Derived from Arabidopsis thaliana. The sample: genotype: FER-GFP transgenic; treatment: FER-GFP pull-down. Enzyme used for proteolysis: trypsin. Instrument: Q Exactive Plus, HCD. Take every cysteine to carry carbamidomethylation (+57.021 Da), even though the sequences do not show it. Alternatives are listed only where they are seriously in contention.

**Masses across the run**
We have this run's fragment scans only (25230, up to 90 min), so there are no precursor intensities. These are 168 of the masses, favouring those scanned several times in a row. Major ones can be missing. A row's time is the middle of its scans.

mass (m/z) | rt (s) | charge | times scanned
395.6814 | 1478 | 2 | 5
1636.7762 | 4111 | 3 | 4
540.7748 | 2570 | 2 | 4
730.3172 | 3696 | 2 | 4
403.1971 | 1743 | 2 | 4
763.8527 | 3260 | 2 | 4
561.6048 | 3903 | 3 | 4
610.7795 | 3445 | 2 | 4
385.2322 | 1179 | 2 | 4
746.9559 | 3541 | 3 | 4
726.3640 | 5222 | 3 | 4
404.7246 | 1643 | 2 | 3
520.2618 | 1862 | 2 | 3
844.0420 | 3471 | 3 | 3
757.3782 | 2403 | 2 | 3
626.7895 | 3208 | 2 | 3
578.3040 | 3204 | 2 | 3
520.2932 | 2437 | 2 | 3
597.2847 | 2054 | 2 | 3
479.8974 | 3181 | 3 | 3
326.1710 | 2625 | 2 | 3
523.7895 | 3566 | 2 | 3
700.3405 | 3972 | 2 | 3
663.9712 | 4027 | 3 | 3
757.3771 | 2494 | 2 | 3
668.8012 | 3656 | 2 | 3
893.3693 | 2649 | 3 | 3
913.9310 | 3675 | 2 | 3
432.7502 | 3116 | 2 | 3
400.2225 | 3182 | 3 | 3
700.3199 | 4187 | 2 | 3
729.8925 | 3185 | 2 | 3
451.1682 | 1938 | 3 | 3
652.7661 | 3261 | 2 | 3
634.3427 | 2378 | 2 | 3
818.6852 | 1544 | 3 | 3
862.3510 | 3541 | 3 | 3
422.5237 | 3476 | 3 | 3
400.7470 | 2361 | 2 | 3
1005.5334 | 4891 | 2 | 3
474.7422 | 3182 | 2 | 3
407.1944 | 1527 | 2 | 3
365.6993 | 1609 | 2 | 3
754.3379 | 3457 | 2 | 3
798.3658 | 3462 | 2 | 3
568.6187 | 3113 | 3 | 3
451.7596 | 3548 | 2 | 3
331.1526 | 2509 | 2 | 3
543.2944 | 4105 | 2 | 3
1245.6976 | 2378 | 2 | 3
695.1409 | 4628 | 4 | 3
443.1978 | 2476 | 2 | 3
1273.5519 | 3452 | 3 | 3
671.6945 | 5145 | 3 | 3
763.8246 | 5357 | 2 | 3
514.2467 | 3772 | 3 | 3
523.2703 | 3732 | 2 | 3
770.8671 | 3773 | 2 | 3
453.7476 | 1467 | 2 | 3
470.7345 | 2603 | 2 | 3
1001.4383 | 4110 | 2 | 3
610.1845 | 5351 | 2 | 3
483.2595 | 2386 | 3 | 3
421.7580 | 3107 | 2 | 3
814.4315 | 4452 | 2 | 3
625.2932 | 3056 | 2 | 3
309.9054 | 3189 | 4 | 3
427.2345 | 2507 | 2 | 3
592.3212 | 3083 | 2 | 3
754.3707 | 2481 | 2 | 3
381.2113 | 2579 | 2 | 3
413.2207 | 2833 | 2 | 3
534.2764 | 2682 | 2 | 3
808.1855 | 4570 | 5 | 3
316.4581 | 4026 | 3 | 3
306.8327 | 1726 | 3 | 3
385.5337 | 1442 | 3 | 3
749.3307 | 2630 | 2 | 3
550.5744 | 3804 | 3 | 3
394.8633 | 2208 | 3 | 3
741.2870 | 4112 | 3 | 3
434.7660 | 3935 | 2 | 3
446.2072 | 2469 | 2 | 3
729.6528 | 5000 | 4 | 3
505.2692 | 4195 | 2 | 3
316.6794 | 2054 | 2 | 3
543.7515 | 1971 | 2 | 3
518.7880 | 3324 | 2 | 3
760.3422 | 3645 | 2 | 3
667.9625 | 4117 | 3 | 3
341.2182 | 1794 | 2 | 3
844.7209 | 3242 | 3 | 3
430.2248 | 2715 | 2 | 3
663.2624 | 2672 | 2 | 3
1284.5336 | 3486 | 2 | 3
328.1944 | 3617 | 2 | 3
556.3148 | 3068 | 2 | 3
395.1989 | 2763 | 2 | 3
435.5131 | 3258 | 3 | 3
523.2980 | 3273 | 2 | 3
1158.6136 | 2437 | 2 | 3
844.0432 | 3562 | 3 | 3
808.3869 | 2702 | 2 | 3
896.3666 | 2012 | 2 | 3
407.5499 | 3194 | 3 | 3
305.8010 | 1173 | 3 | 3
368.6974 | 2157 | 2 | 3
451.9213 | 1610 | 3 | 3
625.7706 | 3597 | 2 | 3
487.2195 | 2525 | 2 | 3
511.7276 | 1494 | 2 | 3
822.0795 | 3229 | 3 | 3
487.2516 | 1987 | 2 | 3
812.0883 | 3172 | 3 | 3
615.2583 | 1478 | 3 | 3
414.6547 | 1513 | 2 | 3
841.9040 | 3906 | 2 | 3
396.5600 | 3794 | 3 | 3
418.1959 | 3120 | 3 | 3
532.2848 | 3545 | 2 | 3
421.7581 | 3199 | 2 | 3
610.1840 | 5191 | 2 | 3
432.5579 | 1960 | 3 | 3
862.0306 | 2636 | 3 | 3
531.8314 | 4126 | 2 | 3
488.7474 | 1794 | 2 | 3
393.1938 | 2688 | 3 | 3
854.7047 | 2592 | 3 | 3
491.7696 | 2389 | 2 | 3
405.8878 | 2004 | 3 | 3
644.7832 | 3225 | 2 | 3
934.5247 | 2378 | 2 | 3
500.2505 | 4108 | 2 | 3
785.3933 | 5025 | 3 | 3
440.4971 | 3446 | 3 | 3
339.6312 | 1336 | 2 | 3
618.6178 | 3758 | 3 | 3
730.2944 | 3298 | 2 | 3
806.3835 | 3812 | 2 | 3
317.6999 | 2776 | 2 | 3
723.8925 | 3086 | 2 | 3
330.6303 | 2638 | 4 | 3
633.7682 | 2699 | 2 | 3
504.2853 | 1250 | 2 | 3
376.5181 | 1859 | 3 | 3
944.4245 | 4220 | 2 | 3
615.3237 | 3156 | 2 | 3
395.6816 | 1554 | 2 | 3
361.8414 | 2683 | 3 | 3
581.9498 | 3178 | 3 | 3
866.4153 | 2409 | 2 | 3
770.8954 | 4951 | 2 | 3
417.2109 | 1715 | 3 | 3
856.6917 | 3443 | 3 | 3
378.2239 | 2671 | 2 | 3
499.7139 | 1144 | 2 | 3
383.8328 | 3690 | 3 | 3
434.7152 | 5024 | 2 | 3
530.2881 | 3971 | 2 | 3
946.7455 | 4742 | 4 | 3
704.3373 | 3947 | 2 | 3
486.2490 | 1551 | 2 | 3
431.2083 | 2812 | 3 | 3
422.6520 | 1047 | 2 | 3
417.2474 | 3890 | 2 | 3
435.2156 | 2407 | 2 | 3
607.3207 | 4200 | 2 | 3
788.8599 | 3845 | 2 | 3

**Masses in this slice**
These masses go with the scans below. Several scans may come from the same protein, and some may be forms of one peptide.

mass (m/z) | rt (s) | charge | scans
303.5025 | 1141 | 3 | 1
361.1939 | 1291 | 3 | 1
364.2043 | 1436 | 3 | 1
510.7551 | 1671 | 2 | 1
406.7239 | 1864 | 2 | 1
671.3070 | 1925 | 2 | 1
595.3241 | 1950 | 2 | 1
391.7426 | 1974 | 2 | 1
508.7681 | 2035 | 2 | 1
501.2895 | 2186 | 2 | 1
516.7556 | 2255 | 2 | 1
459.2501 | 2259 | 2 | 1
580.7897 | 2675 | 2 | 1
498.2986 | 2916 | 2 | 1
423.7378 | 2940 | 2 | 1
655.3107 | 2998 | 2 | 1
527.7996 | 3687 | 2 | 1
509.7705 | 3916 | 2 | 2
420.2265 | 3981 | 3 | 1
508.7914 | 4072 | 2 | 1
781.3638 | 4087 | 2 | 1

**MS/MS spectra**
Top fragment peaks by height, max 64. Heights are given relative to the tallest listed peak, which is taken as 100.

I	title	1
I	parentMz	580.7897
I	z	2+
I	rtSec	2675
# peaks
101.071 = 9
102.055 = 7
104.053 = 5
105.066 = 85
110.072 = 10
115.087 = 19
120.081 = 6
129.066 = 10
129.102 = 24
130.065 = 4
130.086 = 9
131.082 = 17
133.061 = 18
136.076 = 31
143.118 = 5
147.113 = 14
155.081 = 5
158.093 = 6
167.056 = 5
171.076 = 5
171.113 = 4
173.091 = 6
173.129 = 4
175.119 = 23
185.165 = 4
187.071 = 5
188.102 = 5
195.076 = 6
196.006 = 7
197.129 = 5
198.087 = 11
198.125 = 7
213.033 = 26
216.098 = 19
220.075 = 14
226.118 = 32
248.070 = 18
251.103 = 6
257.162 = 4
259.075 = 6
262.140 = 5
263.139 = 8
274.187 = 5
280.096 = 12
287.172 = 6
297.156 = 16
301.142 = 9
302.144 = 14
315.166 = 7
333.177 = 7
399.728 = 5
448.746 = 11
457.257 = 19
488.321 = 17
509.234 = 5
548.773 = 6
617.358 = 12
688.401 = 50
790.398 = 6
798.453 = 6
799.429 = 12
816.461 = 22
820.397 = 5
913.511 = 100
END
Assignments:
  175.119 y1 +R
  274.187 y2 +V
  488.321 y4 +TI
  617.358 y5 +E
  688.401 y6 +A
  816.461 y7 +Q
  913.511 y8 +P
  457.257 y8^2+
  248.070 b2 +SC
  158.093 y1-NH3
  257.162 y2-NH3
  798.453 y7-H2O
  799.429 y7-NH3
  399.728 y7-H2O^2+
  448.746 y8-NH3^2+
  220.075 a2
  297.156 internal PQA
  101.071 Q immonium
  102.055 E immonium
Plausible peptides: {"SCPQAETIVR": "99%"}

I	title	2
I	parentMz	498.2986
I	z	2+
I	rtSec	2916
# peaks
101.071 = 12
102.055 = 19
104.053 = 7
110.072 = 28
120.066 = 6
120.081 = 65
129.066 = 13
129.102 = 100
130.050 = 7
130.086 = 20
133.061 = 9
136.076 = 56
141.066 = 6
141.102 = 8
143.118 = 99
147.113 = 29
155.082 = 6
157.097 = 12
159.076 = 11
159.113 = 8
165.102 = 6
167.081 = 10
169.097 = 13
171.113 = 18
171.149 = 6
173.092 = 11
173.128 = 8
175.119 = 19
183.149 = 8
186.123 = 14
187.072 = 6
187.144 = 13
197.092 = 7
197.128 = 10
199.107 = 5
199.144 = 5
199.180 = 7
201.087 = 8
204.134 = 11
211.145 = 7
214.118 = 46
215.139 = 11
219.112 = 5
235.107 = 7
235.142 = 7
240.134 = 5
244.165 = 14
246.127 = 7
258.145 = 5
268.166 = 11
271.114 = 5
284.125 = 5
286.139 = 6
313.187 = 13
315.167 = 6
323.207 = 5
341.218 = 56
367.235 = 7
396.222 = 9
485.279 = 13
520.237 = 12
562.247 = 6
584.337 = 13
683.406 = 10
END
Assignments:
  147.113 y1 +K
  244.165 y2 +P
  341.218 y3 +P
  584.337 y6 +VGS
  683.406 y7 +V
  214.118 b2 +VN
  313.187 b3 +V
  129.102 y1-H2O
  130.086 y1-NH3
  323.207 y3-H2O
  197.092 b2-NH3
  186.123 a2
Plausible peptides: {"VNVVVGSPPK": "99%"}

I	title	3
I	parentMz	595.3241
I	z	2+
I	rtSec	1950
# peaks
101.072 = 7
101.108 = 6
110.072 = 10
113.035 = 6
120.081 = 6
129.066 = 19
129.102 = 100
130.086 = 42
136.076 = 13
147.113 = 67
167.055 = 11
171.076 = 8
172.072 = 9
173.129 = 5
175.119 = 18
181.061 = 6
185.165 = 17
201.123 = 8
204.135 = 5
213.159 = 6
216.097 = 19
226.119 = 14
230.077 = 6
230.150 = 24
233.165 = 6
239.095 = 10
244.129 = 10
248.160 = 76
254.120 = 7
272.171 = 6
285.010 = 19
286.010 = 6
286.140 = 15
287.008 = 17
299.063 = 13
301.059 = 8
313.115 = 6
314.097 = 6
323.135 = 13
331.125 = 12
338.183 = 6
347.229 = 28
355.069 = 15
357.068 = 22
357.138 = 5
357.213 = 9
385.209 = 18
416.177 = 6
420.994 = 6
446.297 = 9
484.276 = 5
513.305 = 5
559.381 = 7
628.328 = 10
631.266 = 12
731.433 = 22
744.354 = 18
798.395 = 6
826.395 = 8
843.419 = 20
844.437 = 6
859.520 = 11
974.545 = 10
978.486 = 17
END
Assignments:
  147.113 y1 +K
  248.160 y2 +T
  347.229 y3 +V
  446.297 y4 +V
  559.381 y5 +L
  731.433 y7 +GD
  859.520 y8 +K
  974.545 y9 +D
  216.097 b2 +TN
  331.125 b3 +D
  631.266 b6 +KGD
  744.354 b7 +L
  843.419 b8 +V
  129.102 y1-H2O
  130.086 y1-NH3
  230.150 y2-H2O
  357.213 y7-H2O^2+
  313.115 b3-H2O
  314.097 b3-NH3
  826.395 b8-NH3
  173.129 internal VT-CO
  185.165 internal LV-CO
  201.123 internal VT
  213.159 internal LV
  230.077 internal ND
  244.129 internal DK
  286.140 internal GDL
  385.209 internal GDLV
  416.177 internal DKGD
  101.108 K immonium
Plausible peptides: {"TNDKGDLVVTK": "99%"}

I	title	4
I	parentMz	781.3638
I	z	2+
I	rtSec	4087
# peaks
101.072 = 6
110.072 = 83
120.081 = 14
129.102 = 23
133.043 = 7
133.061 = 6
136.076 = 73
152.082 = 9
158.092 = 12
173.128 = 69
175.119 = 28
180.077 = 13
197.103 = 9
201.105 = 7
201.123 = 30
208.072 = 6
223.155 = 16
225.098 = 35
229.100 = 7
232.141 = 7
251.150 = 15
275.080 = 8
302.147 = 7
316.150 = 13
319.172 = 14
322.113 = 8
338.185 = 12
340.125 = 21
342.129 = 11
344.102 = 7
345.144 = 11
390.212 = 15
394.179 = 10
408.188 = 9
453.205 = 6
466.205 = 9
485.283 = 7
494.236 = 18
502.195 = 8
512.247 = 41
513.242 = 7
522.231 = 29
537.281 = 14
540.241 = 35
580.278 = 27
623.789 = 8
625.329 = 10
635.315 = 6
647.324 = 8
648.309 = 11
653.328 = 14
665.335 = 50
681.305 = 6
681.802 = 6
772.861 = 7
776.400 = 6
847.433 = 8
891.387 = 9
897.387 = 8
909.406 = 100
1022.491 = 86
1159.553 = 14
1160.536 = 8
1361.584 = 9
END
Assignments:
  175.119 y1 +R
  232.141 y2 +G
  319.172 y3 +S
  390.212 y4 +A
  537.281 y5 +F
  665.335 y6 +Q
  909.406 y8 +ED
  1022.491 y9 +I
  1159.553 y10 +H
  580.278 y10^2+
  623.789 y11^2+ +S
  681.305 y12^2+ +D
  201.123 b2 +SL
  316.150 b3 +D
  540.241 b5 +SH
  653.328 b6 +I
  897.387 b8 +ED
  158.092 y1-NH3
  302.147 y3-NH3
  647.324 y6-H2O
  648.309 y6-NH3
  891.387 y8-H2O
  522.231 b5-H2O
  635.315 b6-H2O
  173.128 a2
  512.247 a5
  625.329 a6
  197.103 internal SH-CO
  223.155 internal HI-CO
  225.098 internal SH
  251.150 internal HI
  322.113 internal DSH-H2O
  338.185 internal SHI
  340.125 internal DSH
  453.205 internal LDSH
  101.072 Q immonium
  110.072 H immonium
  120.081 F immonium
  681.802 y12^2+ iso1
Plausible peptides: {"SLDSHIEDQFASGR": "99%"}

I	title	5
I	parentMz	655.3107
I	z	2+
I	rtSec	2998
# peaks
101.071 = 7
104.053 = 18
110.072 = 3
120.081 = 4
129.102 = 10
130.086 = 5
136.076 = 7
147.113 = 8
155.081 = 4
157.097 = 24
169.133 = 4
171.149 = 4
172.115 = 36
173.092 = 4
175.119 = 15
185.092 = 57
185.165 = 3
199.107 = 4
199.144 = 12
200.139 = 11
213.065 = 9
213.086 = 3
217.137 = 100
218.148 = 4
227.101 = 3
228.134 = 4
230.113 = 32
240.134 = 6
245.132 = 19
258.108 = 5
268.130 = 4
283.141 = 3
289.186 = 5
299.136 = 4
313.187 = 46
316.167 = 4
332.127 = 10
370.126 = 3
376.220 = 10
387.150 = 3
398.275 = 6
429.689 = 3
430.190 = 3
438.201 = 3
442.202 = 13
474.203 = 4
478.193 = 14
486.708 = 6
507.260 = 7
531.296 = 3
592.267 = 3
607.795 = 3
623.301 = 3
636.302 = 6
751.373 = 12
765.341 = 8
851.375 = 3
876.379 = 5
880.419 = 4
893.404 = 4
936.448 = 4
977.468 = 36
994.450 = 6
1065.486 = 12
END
Assignments:
  147.113 y1 +K
  218.148 y2 +A
  289.186 y3 +A
  376.220 y4 +S
  507.260 y5 +M
  636.302 y6 +E
  765.341 y7 +E
  893.404 y8 +Q
  994.450 y9 +T
  1065.486 y10 +A
  245.132 b2 +MI
  316.167 b3 +A
  129.102 y1-H2O
  130.086 y1-NH3
  200.139 y2-H2O
  876.379 y8-NH3
  438.201 y8-H2O^2+
  217.137 a2
  230.113 internal SAA
  387.150 internal QEE
  430.190 internal ATQE
  101.071 Q immonium
  104.053 M immonium
Plausible peptides: {"MIATQEEMSAAK": "99%"}

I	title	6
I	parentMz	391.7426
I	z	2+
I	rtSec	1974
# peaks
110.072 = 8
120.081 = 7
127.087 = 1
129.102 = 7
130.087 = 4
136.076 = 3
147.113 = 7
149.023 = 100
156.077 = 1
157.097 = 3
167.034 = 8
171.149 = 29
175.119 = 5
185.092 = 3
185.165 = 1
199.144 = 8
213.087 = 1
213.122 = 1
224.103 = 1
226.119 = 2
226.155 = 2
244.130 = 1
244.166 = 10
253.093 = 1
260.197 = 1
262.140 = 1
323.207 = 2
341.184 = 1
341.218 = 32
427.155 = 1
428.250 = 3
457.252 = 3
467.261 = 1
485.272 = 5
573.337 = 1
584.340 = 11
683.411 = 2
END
Compared with scan 2, this peptide measures about 213.11 Da lighter. Shared peaks include that scan's y1, y2, y3, y6 and y7.
Assignments:
  147.113 y1 +K
  244.166 y2 +P
  341.218 y3 +P
  428.250 y4 +S
  485.272 y5 +G
  584.340 y6 +V
  683.411 y7 +V
  199.144 b2 +VV
  129.102 y1-H2O
  130.087 y1-NH3
  226.155 y2-H2O
  323.207 y3-H2O
  467.261 y5-H2O
  171.149 a2
  226.119 internal VGS-H2O
  244.130 internal VGS
  341.184 internal VGSP
Plausible peptides: {"VVVGSPPK": "99%"}

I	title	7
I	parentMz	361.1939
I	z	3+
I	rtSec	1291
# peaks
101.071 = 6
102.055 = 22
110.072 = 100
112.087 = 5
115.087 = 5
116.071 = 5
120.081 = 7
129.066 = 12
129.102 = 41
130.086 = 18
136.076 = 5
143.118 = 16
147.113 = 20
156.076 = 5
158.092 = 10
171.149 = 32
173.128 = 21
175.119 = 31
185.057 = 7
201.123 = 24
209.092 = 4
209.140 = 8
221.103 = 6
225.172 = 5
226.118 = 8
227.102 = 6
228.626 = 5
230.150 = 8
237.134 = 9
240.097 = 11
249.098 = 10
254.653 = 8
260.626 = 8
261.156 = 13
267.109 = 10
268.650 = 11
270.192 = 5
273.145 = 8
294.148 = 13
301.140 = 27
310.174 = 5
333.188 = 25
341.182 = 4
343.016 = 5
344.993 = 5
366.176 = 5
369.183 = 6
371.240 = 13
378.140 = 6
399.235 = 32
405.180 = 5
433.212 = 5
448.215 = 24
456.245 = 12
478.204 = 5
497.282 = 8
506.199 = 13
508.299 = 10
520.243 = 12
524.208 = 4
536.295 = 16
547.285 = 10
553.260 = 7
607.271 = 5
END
Assignments:
  147.113 y1 +K
  261.156 y2 +N
  497.282 y4 +HV
  456.245 b4
  129.102 y1-H2O
  130.086 y1-NH3
  369.183 y6-NH3^2+
  433.212 y7-H2O^2+
  310.174 b3-H2O
  171.149 a2
  366.176 internal EHV
  524.208 internal EQEH
  101.071 Q immonium
  102.055 E immonium
  110.072 H immonium
Plausible peptides: {"VVEQEHVNK": "55%", "other": "45%"}

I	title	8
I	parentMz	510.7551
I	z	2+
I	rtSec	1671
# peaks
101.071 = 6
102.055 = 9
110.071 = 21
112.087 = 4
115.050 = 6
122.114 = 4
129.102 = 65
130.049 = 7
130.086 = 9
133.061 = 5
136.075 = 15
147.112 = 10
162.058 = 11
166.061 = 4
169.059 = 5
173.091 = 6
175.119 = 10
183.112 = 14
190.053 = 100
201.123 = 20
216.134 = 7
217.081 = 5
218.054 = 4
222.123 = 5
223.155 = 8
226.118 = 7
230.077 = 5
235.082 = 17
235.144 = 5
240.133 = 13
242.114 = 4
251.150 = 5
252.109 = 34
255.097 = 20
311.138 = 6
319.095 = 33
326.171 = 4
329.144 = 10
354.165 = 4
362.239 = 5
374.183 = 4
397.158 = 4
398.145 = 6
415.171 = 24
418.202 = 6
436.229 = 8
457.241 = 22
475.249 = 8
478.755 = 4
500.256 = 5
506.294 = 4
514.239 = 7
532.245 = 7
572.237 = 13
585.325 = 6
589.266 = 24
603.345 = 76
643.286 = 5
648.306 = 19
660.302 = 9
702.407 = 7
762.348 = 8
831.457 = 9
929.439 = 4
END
Assignments:
  147.112 y1 +K
  362.239 y3 +SK
  506.294 y5 +GS
  603.345 y6 +P
  702.407 y7 +V
  831.457 y8 +E
  190.053 b1 +(ac)-M(ox)
  319.095 b2 +E
  572.237 b5 +VPG
  129.102 y1-H2O
  130.086 y1-NH3
  216.134 y4-H2O^2+
  255.097 b2-CH4SO
  354.165 b3-CH4SO
  162.058 a1
  478.755 p-CH4SO^2+
  242.114 internal PGS
  326.171 internal EVP
  329.144 internal PGSS
  457.241 internal PGSSK
  102.055 E immonium
Plausible peptides: {"(ac)-M(ox)EVPGSSKK": "99%"}

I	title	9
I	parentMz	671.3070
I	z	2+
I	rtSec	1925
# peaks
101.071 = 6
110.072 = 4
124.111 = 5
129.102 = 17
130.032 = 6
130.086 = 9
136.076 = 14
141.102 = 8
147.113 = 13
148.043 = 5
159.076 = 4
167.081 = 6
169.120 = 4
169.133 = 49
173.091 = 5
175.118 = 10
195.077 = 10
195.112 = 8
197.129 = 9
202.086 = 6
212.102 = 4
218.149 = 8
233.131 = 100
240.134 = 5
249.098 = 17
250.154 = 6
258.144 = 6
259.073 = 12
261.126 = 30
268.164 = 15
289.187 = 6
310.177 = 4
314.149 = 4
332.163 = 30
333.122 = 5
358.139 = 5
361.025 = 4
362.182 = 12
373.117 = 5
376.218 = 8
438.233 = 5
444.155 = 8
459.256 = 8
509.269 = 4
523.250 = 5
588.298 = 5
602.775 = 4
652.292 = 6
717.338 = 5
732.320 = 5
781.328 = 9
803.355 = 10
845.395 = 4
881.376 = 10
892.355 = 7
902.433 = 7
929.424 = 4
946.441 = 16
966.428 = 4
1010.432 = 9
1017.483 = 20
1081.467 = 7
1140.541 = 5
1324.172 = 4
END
Compared with scan 5, this peptide measures about 31.99 Da heavier. Shared peaks include scan 5's y1, y2, y3 and y4.
Assignments:
  147.113 y1 +K
  218.149 y2 +A
  289.187 y3 +A
  376.218 y4 +S
  523.250 y5 +M(ox)
  652.292 y6 +E
  781.328 y7 +E
  1010.432 y9 +TQ
  1081.467 y10 +A
  261.126 b2 +M(ox)I
  332.163 b3 +A
  129.102 y1-H2O
  130.086 y1-NH3
  459.256 y5-CH4SO
  588.298 y6-CH4SO
  717.338 y7-CH4SO
  845.395 y8-CH4SO
  892.355 y8-NH3
  946.441 y9-CH4SO
  1017.483 y10-CH4SO
  197.129 b2-CH4SO
  268.164 b3-CH4SO
  314.149 b3-H2O
  233.131 a2
  101.071 Q immonium
Plausible peptides: {"M(ox)IATQEEM(ox)SAAK": "99%"}

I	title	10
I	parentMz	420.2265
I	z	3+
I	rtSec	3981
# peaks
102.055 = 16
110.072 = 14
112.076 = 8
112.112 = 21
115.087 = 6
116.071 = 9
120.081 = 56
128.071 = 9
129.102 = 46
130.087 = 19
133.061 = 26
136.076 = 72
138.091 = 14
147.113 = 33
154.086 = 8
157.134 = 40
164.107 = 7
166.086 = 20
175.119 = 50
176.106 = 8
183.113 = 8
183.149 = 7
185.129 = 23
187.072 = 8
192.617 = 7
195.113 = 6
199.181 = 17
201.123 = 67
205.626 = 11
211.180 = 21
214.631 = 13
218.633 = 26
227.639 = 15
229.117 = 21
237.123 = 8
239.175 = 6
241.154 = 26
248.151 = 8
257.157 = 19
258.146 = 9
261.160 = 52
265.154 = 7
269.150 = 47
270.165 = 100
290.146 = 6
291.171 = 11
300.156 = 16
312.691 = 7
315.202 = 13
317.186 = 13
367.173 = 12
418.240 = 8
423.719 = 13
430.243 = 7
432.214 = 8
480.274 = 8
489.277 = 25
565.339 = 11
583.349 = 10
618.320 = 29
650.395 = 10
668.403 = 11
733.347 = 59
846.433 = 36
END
Assignments:
  175.119 y1 +R
  290.146 y2 +D
  418.240 y3 +K
  489.277 y4 +A
  618.320 y5 +E
  733.347 y6 +D
  367.173 y6^2+
  846.433 y7 +L
  423.719 y7^2+
  185.129 b2 +LA
  300.156 b3 +D
  157.134 a2
  102.055 E immonium
Plausible peptides: {"LADLLDEAKDR": "99%"}

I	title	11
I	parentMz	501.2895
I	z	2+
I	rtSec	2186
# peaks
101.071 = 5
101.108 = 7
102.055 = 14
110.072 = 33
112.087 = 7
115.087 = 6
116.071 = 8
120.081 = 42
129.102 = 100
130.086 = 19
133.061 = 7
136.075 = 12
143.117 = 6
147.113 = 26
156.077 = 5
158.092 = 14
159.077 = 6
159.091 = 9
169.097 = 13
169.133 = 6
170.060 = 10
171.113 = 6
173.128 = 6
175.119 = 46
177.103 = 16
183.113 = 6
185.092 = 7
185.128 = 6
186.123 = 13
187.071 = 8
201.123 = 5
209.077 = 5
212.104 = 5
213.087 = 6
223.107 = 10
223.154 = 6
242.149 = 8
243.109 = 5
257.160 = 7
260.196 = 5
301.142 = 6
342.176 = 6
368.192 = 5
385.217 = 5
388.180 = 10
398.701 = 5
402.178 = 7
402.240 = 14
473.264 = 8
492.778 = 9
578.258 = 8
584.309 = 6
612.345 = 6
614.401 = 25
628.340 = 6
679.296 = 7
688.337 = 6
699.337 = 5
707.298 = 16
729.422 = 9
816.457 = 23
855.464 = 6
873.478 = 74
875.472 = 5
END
Assignments:
  175.119 y1 +R
  402.240 y3 +QV
  614.401 y5 +LV
  729.422 y6 +D
  816.457 y7 +S
  873.478 y8 +G
  186.123 b2 +KG
  388.180 b4 +SD
  158.092 y1-NH3
  257.160 y2-NH3
  385.217 y3-NH3
  855.464 y8-H2O
  169.097 b2-NH3
  101.108 a1
  492.778 p-NH3^2+
  101.071 Q immonium
  112.087 R-NH3 immonium
Plausible peptides: {"KGSDLVQVR": "99%"}

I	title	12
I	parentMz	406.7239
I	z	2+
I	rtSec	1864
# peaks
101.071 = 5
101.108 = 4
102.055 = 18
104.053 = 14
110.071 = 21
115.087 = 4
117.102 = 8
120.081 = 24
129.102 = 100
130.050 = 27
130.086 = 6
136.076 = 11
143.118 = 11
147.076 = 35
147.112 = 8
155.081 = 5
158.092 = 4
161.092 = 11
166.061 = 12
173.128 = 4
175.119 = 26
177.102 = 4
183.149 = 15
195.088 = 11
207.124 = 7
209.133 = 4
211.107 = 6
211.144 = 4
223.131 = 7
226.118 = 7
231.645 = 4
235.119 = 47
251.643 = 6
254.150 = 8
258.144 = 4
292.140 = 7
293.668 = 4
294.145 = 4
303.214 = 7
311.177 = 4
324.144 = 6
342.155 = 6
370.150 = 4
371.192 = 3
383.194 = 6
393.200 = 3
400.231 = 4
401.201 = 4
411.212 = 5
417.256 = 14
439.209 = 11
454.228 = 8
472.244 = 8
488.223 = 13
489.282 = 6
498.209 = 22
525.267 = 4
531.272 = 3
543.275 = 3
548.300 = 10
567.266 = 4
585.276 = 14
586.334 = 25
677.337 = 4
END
Assignments:
  147.076 y1 +Q
  294.145 y2 +F
  488.223 y4 +HG
  585.276 y5 +P
  231.645 b4^2+
  130.050 y1-NH3
  211.144 b2-NH3
  223.131 b4-NH3^2+
  251.643 b5-NH3^2+
  101.108 a1
  292.140 internal PHG
  342.155 internal HGF
  439.209 internal PHGF
  101.071 Q immonium
  110.071 H immonium
  120.081 F immonium
Plausible peptides: {"KVPHGFQ": "98%"}

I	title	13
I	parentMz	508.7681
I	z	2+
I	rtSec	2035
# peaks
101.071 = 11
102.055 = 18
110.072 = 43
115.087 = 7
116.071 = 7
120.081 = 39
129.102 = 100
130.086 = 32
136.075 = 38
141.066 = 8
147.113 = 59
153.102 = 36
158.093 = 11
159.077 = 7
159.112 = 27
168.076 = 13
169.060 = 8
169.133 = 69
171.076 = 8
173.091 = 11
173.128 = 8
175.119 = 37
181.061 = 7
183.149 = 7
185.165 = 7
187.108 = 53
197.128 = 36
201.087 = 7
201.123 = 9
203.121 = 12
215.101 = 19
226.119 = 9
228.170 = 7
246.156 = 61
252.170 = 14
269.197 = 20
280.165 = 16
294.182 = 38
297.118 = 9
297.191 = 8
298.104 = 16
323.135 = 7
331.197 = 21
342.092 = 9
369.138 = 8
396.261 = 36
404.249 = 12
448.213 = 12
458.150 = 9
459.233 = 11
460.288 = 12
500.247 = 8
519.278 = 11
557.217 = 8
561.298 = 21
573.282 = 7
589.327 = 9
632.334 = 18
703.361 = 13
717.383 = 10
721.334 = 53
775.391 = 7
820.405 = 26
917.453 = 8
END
Assignments:
  147.113 y1 +K
  404.249 y4 +GTV
  519.278 y5 +D
  721.334 y7 +SD
  820.405 y8 +V
  917.453 y9 +P
  459.233 y9^2+
  197.128 b2 +VP
  129.102 y1-H2O
  130.086 y1-NH3
  228.170 y2-H2O
  169.133 a2
  500.247 p-NH3^2+
Plausible peptides: {"VPVSDDGTVK": "90%"}

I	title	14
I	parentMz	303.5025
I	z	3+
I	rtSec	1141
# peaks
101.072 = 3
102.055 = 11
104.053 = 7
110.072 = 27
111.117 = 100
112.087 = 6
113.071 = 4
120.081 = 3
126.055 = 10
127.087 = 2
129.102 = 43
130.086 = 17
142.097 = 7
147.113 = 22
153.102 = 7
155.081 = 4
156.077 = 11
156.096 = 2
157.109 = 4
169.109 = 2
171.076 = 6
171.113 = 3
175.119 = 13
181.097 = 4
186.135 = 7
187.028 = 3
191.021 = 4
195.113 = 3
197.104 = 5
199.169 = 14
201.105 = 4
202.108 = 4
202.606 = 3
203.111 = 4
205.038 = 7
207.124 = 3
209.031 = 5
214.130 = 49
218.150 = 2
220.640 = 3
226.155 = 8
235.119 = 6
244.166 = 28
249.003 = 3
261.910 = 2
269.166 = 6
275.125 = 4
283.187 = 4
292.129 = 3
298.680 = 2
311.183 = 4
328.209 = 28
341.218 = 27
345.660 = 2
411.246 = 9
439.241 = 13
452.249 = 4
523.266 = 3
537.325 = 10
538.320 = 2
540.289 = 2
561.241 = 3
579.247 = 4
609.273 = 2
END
Assignments:
  147.113 y1 +K
  244.166 y2 +P
  341.218 y3 +P
  171.113 y3^2+
  214.130 b2 +RG
  311.183 b3 +P
  156.096 b3^2+
  439.241 b4 +Q
  129.102 y1-H2O
  130.086 y1-NH3
  226.155 y2-H2O
  452.249 y4-H2O
  197.104 b2-NH3
  186.135 a2
  283.187 a3
  411.246 a4
  101.072 Q immonium
  102.055 E immonium
  112.087 R-NH3 immonium
Plausible peptides: {"RGPQEPPK": "99%"}

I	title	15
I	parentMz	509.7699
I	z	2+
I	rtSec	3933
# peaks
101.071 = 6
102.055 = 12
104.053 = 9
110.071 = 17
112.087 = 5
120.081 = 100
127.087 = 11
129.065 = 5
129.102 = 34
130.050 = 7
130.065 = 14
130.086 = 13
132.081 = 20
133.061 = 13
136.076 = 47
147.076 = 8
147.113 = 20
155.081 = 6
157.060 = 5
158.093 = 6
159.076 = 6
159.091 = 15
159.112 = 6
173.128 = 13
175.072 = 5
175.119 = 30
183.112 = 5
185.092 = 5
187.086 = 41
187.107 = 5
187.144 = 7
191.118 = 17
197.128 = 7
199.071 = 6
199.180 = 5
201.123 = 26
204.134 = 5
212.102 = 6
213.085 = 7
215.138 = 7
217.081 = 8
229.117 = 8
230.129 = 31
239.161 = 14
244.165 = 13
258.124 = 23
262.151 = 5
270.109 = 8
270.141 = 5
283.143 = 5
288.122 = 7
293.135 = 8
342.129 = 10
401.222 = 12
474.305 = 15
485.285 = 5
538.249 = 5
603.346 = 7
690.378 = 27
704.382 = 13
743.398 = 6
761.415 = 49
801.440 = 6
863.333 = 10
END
Assignments:
  175.119 y1 +R
  262.151 y2 +S
  474.305 y4 +IV
  603.346 y5 +E
  690.378 y6 +S
  761.415 y7 +A
  258.124 b2 +AW
  158.093 y1-NH3
  743.398 y7-H2O
  230.129 a2
  102.055 E immonium
  112.087 R-NH3 immonium
  159.091 W immonium
Plausible peptides: {"AWASEIVSR": "99%"}

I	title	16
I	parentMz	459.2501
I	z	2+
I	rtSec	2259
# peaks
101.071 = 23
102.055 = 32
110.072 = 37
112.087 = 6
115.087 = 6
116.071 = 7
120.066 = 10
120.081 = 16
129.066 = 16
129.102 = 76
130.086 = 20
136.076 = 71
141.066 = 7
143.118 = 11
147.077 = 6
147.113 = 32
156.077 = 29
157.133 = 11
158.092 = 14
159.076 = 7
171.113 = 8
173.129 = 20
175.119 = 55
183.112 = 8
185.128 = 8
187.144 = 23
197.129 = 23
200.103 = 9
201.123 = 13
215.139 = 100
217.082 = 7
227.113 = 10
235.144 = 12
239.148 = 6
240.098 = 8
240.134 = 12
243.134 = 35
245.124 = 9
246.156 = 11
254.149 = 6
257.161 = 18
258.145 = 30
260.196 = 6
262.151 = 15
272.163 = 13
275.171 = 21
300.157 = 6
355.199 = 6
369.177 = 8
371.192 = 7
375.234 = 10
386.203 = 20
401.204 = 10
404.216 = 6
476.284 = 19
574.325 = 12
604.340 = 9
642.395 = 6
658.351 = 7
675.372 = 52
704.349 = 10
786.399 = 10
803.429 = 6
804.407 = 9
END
Assignments:
  147.113 y1 +K
  275.171 y2 +Q
  404.216 y3 +E
  574.325 y5 +GL
  675.372 y6 +T
  804.407 y7 +E
  243.134 b2 +LE
  401.204 b4 +TG
  129.102 y1-H2O
  130.086 y1-NH3
  257.161 y2-H2O
  258.145 y2-NH3
  386.203 y3-H2O
  658.351 y6-NH3
  786.399 y7-H2O
  215.139 a2
  254.149 internal TGL-H2O
  272.163 internal TGL
  300.157 internal GLE
  371.192 internal LEQ
  101.071 Q immonium
  102.055 E immonium
Plausible peptides: {"LETGLEQK": "99%"}

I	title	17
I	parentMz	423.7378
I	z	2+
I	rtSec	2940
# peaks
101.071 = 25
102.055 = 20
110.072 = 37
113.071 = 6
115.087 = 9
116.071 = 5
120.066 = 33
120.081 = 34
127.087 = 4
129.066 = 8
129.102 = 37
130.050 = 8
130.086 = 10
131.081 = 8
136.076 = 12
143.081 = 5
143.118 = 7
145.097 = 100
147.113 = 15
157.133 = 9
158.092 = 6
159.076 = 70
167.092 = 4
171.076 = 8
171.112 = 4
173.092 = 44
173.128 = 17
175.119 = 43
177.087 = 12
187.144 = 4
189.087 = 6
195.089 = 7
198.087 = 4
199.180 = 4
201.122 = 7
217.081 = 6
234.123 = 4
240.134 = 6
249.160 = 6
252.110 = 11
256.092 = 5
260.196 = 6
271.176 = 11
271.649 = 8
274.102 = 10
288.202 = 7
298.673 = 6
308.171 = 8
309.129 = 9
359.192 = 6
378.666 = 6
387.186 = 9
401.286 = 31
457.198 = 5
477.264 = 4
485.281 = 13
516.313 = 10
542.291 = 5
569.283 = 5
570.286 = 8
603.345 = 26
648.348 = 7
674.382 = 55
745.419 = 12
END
Assignments:
  175.119 y1 +R
  288.202 y2 +I
  401.286 y3 +L
  516.313 y4 +D
  603.345 y5 +S
  674.382 y6 +A
  745.419 y7 +A
  173.092 b2 +TA
  158.092 y1-NH3
  271.176 y2-NH3
  145.097 a2
  256.092 internal ASD-H2O
  274.102 internal ASD
  387.186 internal ASDL
Plausible peptides: {"TAASDLIR": "99%"}

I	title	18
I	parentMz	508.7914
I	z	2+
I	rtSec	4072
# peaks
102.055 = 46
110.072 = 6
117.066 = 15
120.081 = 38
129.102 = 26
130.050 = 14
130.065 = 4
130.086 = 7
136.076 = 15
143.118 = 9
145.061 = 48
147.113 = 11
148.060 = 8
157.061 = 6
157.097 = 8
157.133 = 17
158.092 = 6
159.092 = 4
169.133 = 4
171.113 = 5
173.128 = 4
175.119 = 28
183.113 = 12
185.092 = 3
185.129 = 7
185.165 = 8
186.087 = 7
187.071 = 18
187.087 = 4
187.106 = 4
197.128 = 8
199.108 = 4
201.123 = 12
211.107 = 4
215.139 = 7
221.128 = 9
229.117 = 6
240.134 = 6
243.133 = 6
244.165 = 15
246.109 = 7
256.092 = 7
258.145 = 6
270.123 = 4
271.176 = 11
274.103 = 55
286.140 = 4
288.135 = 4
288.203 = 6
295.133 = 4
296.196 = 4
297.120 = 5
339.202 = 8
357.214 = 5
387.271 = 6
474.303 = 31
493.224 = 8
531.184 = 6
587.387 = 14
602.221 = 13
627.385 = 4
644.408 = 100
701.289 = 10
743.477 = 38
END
Assignments:
  175.119 y1 +R
  288.203 y2 +L
  387.271 y3 +V
  474.303 y4 +S
  587.387 y5 +L
  644.408 y6 +G
  743.477 y7 +V
  145.061 b2 +SG
  274.103 b3 +E
  158.092 y1-NH3
  271.176 y2-NH3
  627.385 y6-NH3
  256.092 b3-H2O
  117.066 a2
  246.109 a3
  129.102 internal VG-CO
  143.118 internal GL-CO
  157.097 internal VG
  171.113 internal GL
  173.128 internal LS-CO
  183.113 internal LS-H2O
  187.071 internal GE
  187.106 internal SV
  201.123 internal LS
  211.107 internal EV-H2O
  229.117 internal EV
  240.134 internal GLS-H2O
  258.145 internal GLS
  286.140 internal GEV
  357.214 internal VGLS
  102.055 E immonium
Plausible peptides: {"SGEVGLSVLR": "99%"}

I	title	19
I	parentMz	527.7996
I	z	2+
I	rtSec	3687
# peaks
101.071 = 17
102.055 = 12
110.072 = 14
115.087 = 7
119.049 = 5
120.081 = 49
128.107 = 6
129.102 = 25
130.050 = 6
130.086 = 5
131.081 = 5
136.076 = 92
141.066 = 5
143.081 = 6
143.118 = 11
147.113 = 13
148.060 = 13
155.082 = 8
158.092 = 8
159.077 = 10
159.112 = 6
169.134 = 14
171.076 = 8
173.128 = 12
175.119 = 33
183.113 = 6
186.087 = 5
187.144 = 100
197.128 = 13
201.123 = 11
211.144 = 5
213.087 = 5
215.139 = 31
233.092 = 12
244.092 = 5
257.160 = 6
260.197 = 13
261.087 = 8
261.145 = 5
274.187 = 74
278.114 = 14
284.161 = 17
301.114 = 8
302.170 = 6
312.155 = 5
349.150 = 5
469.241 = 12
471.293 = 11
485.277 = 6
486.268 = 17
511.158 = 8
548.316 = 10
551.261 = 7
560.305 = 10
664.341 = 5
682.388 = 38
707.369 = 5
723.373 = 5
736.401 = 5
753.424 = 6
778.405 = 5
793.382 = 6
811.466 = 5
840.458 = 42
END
Assignments:
  175.119 y1 +R
  274.187 y2 +V
  486.268 y4 +PD
  682.388 y6 +PV
  753.424 y7 +A
  840.458 y8 +S
  215.139 b2 +TL
  302.170 b3 +S
  158.092 y1-NH3
  257.160 y2-NH3
  469.241 y4-NH3
  736.401 y7-NH3
  197.128 b2-H2O
  284.161 b3-H2O
  187.144 a2
  131.081 internal SA-CO
  141.066 internal SA-H2O
  159.077 internal SA
  173.128 internal LS-CO
  183.113 internal LS-H2O
  201.123 internal LS
  213.087 internal PD
  312.155 internal VPD
Plausible peptides: {"TLSAPVPDVR": "99%"}

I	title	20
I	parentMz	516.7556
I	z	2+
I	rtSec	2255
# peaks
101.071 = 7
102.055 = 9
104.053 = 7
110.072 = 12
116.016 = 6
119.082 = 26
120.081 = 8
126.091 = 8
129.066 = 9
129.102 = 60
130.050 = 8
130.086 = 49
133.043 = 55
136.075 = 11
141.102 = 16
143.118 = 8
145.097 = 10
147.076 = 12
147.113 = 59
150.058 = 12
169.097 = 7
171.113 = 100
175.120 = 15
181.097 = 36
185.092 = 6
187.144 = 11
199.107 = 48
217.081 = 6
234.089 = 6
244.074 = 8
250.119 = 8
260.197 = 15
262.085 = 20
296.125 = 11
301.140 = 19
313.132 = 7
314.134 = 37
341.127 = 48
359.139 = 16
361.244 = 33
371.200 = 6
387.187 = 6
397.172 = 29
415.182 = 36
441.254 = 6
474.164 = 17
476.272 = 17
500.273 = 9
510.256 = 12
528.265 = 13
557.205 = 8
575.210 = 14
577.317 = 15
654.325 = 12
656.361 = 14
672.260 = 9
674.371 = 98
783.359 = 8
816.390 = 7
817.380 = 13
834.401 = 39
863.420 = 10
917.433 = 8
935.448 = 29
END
Assignments:
  147.113 y1 +K
  260.197 y2 +L
  361.244 y3 +T
  476.272 y4 +D
  577.317 y5 +T
  674.371 y6 +P
  834.401 y7 +C
  935.448 y8 +T
  199.107 b2 +PT
  359.139 b3 +C
  672.260 b6 +PTD
  129.102 y1-H2O
  130.086 y1-NH3
  656.361 y6-H2O
  816.390 y7-H2O
  817.380 y7-NH3
  917.433 y8-H2O
  181.097 b2-H2O
  341.127 b3-H2O
  171.113 a2
  217.081 internal TD
  234.089 internal TC-CO
  244.074 internal TC-H2O
  262.085 internal TC
  296.125 internal PTD-H2O
  314.134 internal PTD
  415.182 internal PTDT
  474.164 internal CPTD
  528.265 internal PTDTL
  133.043 C(cam) immonium
Plausible peptides: {"PTCPTDTLK": "99%"}

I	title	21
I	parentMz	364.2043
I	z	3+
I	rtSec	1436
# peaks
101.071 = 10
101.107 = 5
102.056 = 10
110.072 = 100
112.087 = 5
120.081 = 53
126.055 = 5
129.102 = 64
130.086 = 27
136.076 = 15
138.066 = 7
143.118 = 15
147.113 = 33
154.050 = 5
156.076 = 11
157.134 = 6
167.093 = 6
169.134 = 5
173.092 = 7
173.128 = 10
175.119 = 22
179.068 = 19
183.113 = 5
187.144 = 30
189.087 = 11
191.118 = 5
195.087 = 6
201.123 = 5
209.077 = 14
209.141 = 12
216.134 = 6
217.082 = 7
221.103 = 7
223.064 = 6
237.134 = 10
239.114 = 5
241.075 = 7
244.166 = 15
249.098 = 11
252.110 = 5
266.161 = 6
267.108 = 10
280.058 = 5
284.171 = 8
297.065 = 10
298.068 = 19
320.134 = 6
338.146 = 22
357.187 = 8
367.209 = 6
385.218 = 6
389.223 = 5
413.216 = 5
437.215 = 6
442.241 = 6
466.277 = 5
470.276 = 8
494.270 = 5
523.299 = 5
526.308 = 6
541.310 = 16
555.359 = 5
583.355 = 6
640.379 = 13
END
Assignments:
  147.113 y1 +K
  284.171 y2 +H
  442.241 y4 +TG
  541.310 y5 +V
  640.379 y6 +V
  389.223 y7^2+ +H
  129.102 y1-H2O
  130.086 y1-NH3
  266.161 y2-H2O
  523.299 y5-H2O
  157.134 a2
  320.134 internal AEH-H2O
  338.146 internal AEH
  437.215 internal AEHV
  101.107 K immonium
  102.056 E immonium
  110.072 H immonium
Plausible peptides: {"IAEHVVTGHK": "99%"}

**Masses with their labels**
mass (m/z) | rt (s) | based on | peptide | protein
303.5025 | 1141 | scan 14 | RGPQEPPK | PSAH1 (or a close relative)
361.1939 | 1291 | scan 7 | VVEQEHVNK (uncertain) | KPNB1, if the peptide is right
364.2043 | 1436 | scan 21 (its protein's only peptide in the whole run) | IAEHVVTGHK | KIN11 (rests on one peptide)
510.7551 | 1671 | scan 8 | (ac)-M(ox)EVPGSSKK | At2g02050
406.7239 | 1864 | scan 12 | KVPHGFQ | At2g45180 (Q42044)
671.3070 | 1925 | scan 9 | M(ox)IATQEEM(ox)SAAK | At2g02050
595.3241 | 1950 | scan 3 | TNDKGDLVVTK | HISN4
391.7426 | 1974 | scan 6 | VVVGSPPK | At2g45180 (Q42044)
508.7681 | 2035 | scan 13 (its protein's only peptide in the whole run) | VPVSDDGTVK | CSY3 (rests on one peptide)
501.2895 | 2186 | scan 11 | KGSDLVQVR | a variant or close relative of MAH20.13
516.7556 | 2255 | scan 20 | PTCPTDTLK | At2g45180 (Q42044)
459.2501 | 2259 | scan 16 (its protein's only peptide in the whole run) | LETGLEQK | ATNPC1-2 (rests on one peptide)
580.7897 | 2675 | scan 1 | SCPQAETIVR | PER57
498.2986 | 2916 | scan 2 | VNVVVGSPPK | At2g45180 (Q42044)
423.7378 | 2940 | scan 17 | TAASDLIR | OST48
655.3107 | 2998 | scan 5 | MIATQEEMSAAK | At2g02050
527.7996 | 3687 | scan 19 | TLSAPVPDVR | KPNB1
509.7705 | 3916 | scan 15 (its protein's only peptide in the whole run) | AWASEIVSR | 5'-deoxynucleotidase (A0A5S9X0Z0) (rests on one peptide)
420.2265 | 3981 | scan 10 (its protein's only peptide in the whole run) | LADLLDEAKDR | At1g66530 (rests on one peptide)
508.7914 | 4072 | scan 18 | SGEVGLSVLR | HISN4
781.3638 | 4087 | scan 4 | SLDSHIEDQFASGR | RPS8A

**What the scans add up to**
- Scans 2, 6, 12 and 20: 4 peptides of At2g45180 (At2g45180, Q42044). These scans cover residues 50-58, 69-78 and 126-132 of its 134 residues.
- Scans 3 and 18: 2 peptides of Imidazole glycerol phosphate synthase hisHF, chloroplastic (HISN4, Q9SZ30). These scans cover residues 250-259 and 292-302 of its 592 residues.
- Scans 5, 8 and 9: 2 peptides of NADH dehydrogenase [ubiquinone] 1 beta subcomplex subunit 7 (At2g02050, Q9SKC9). These scans cover residues 1-21 of its 103 residues.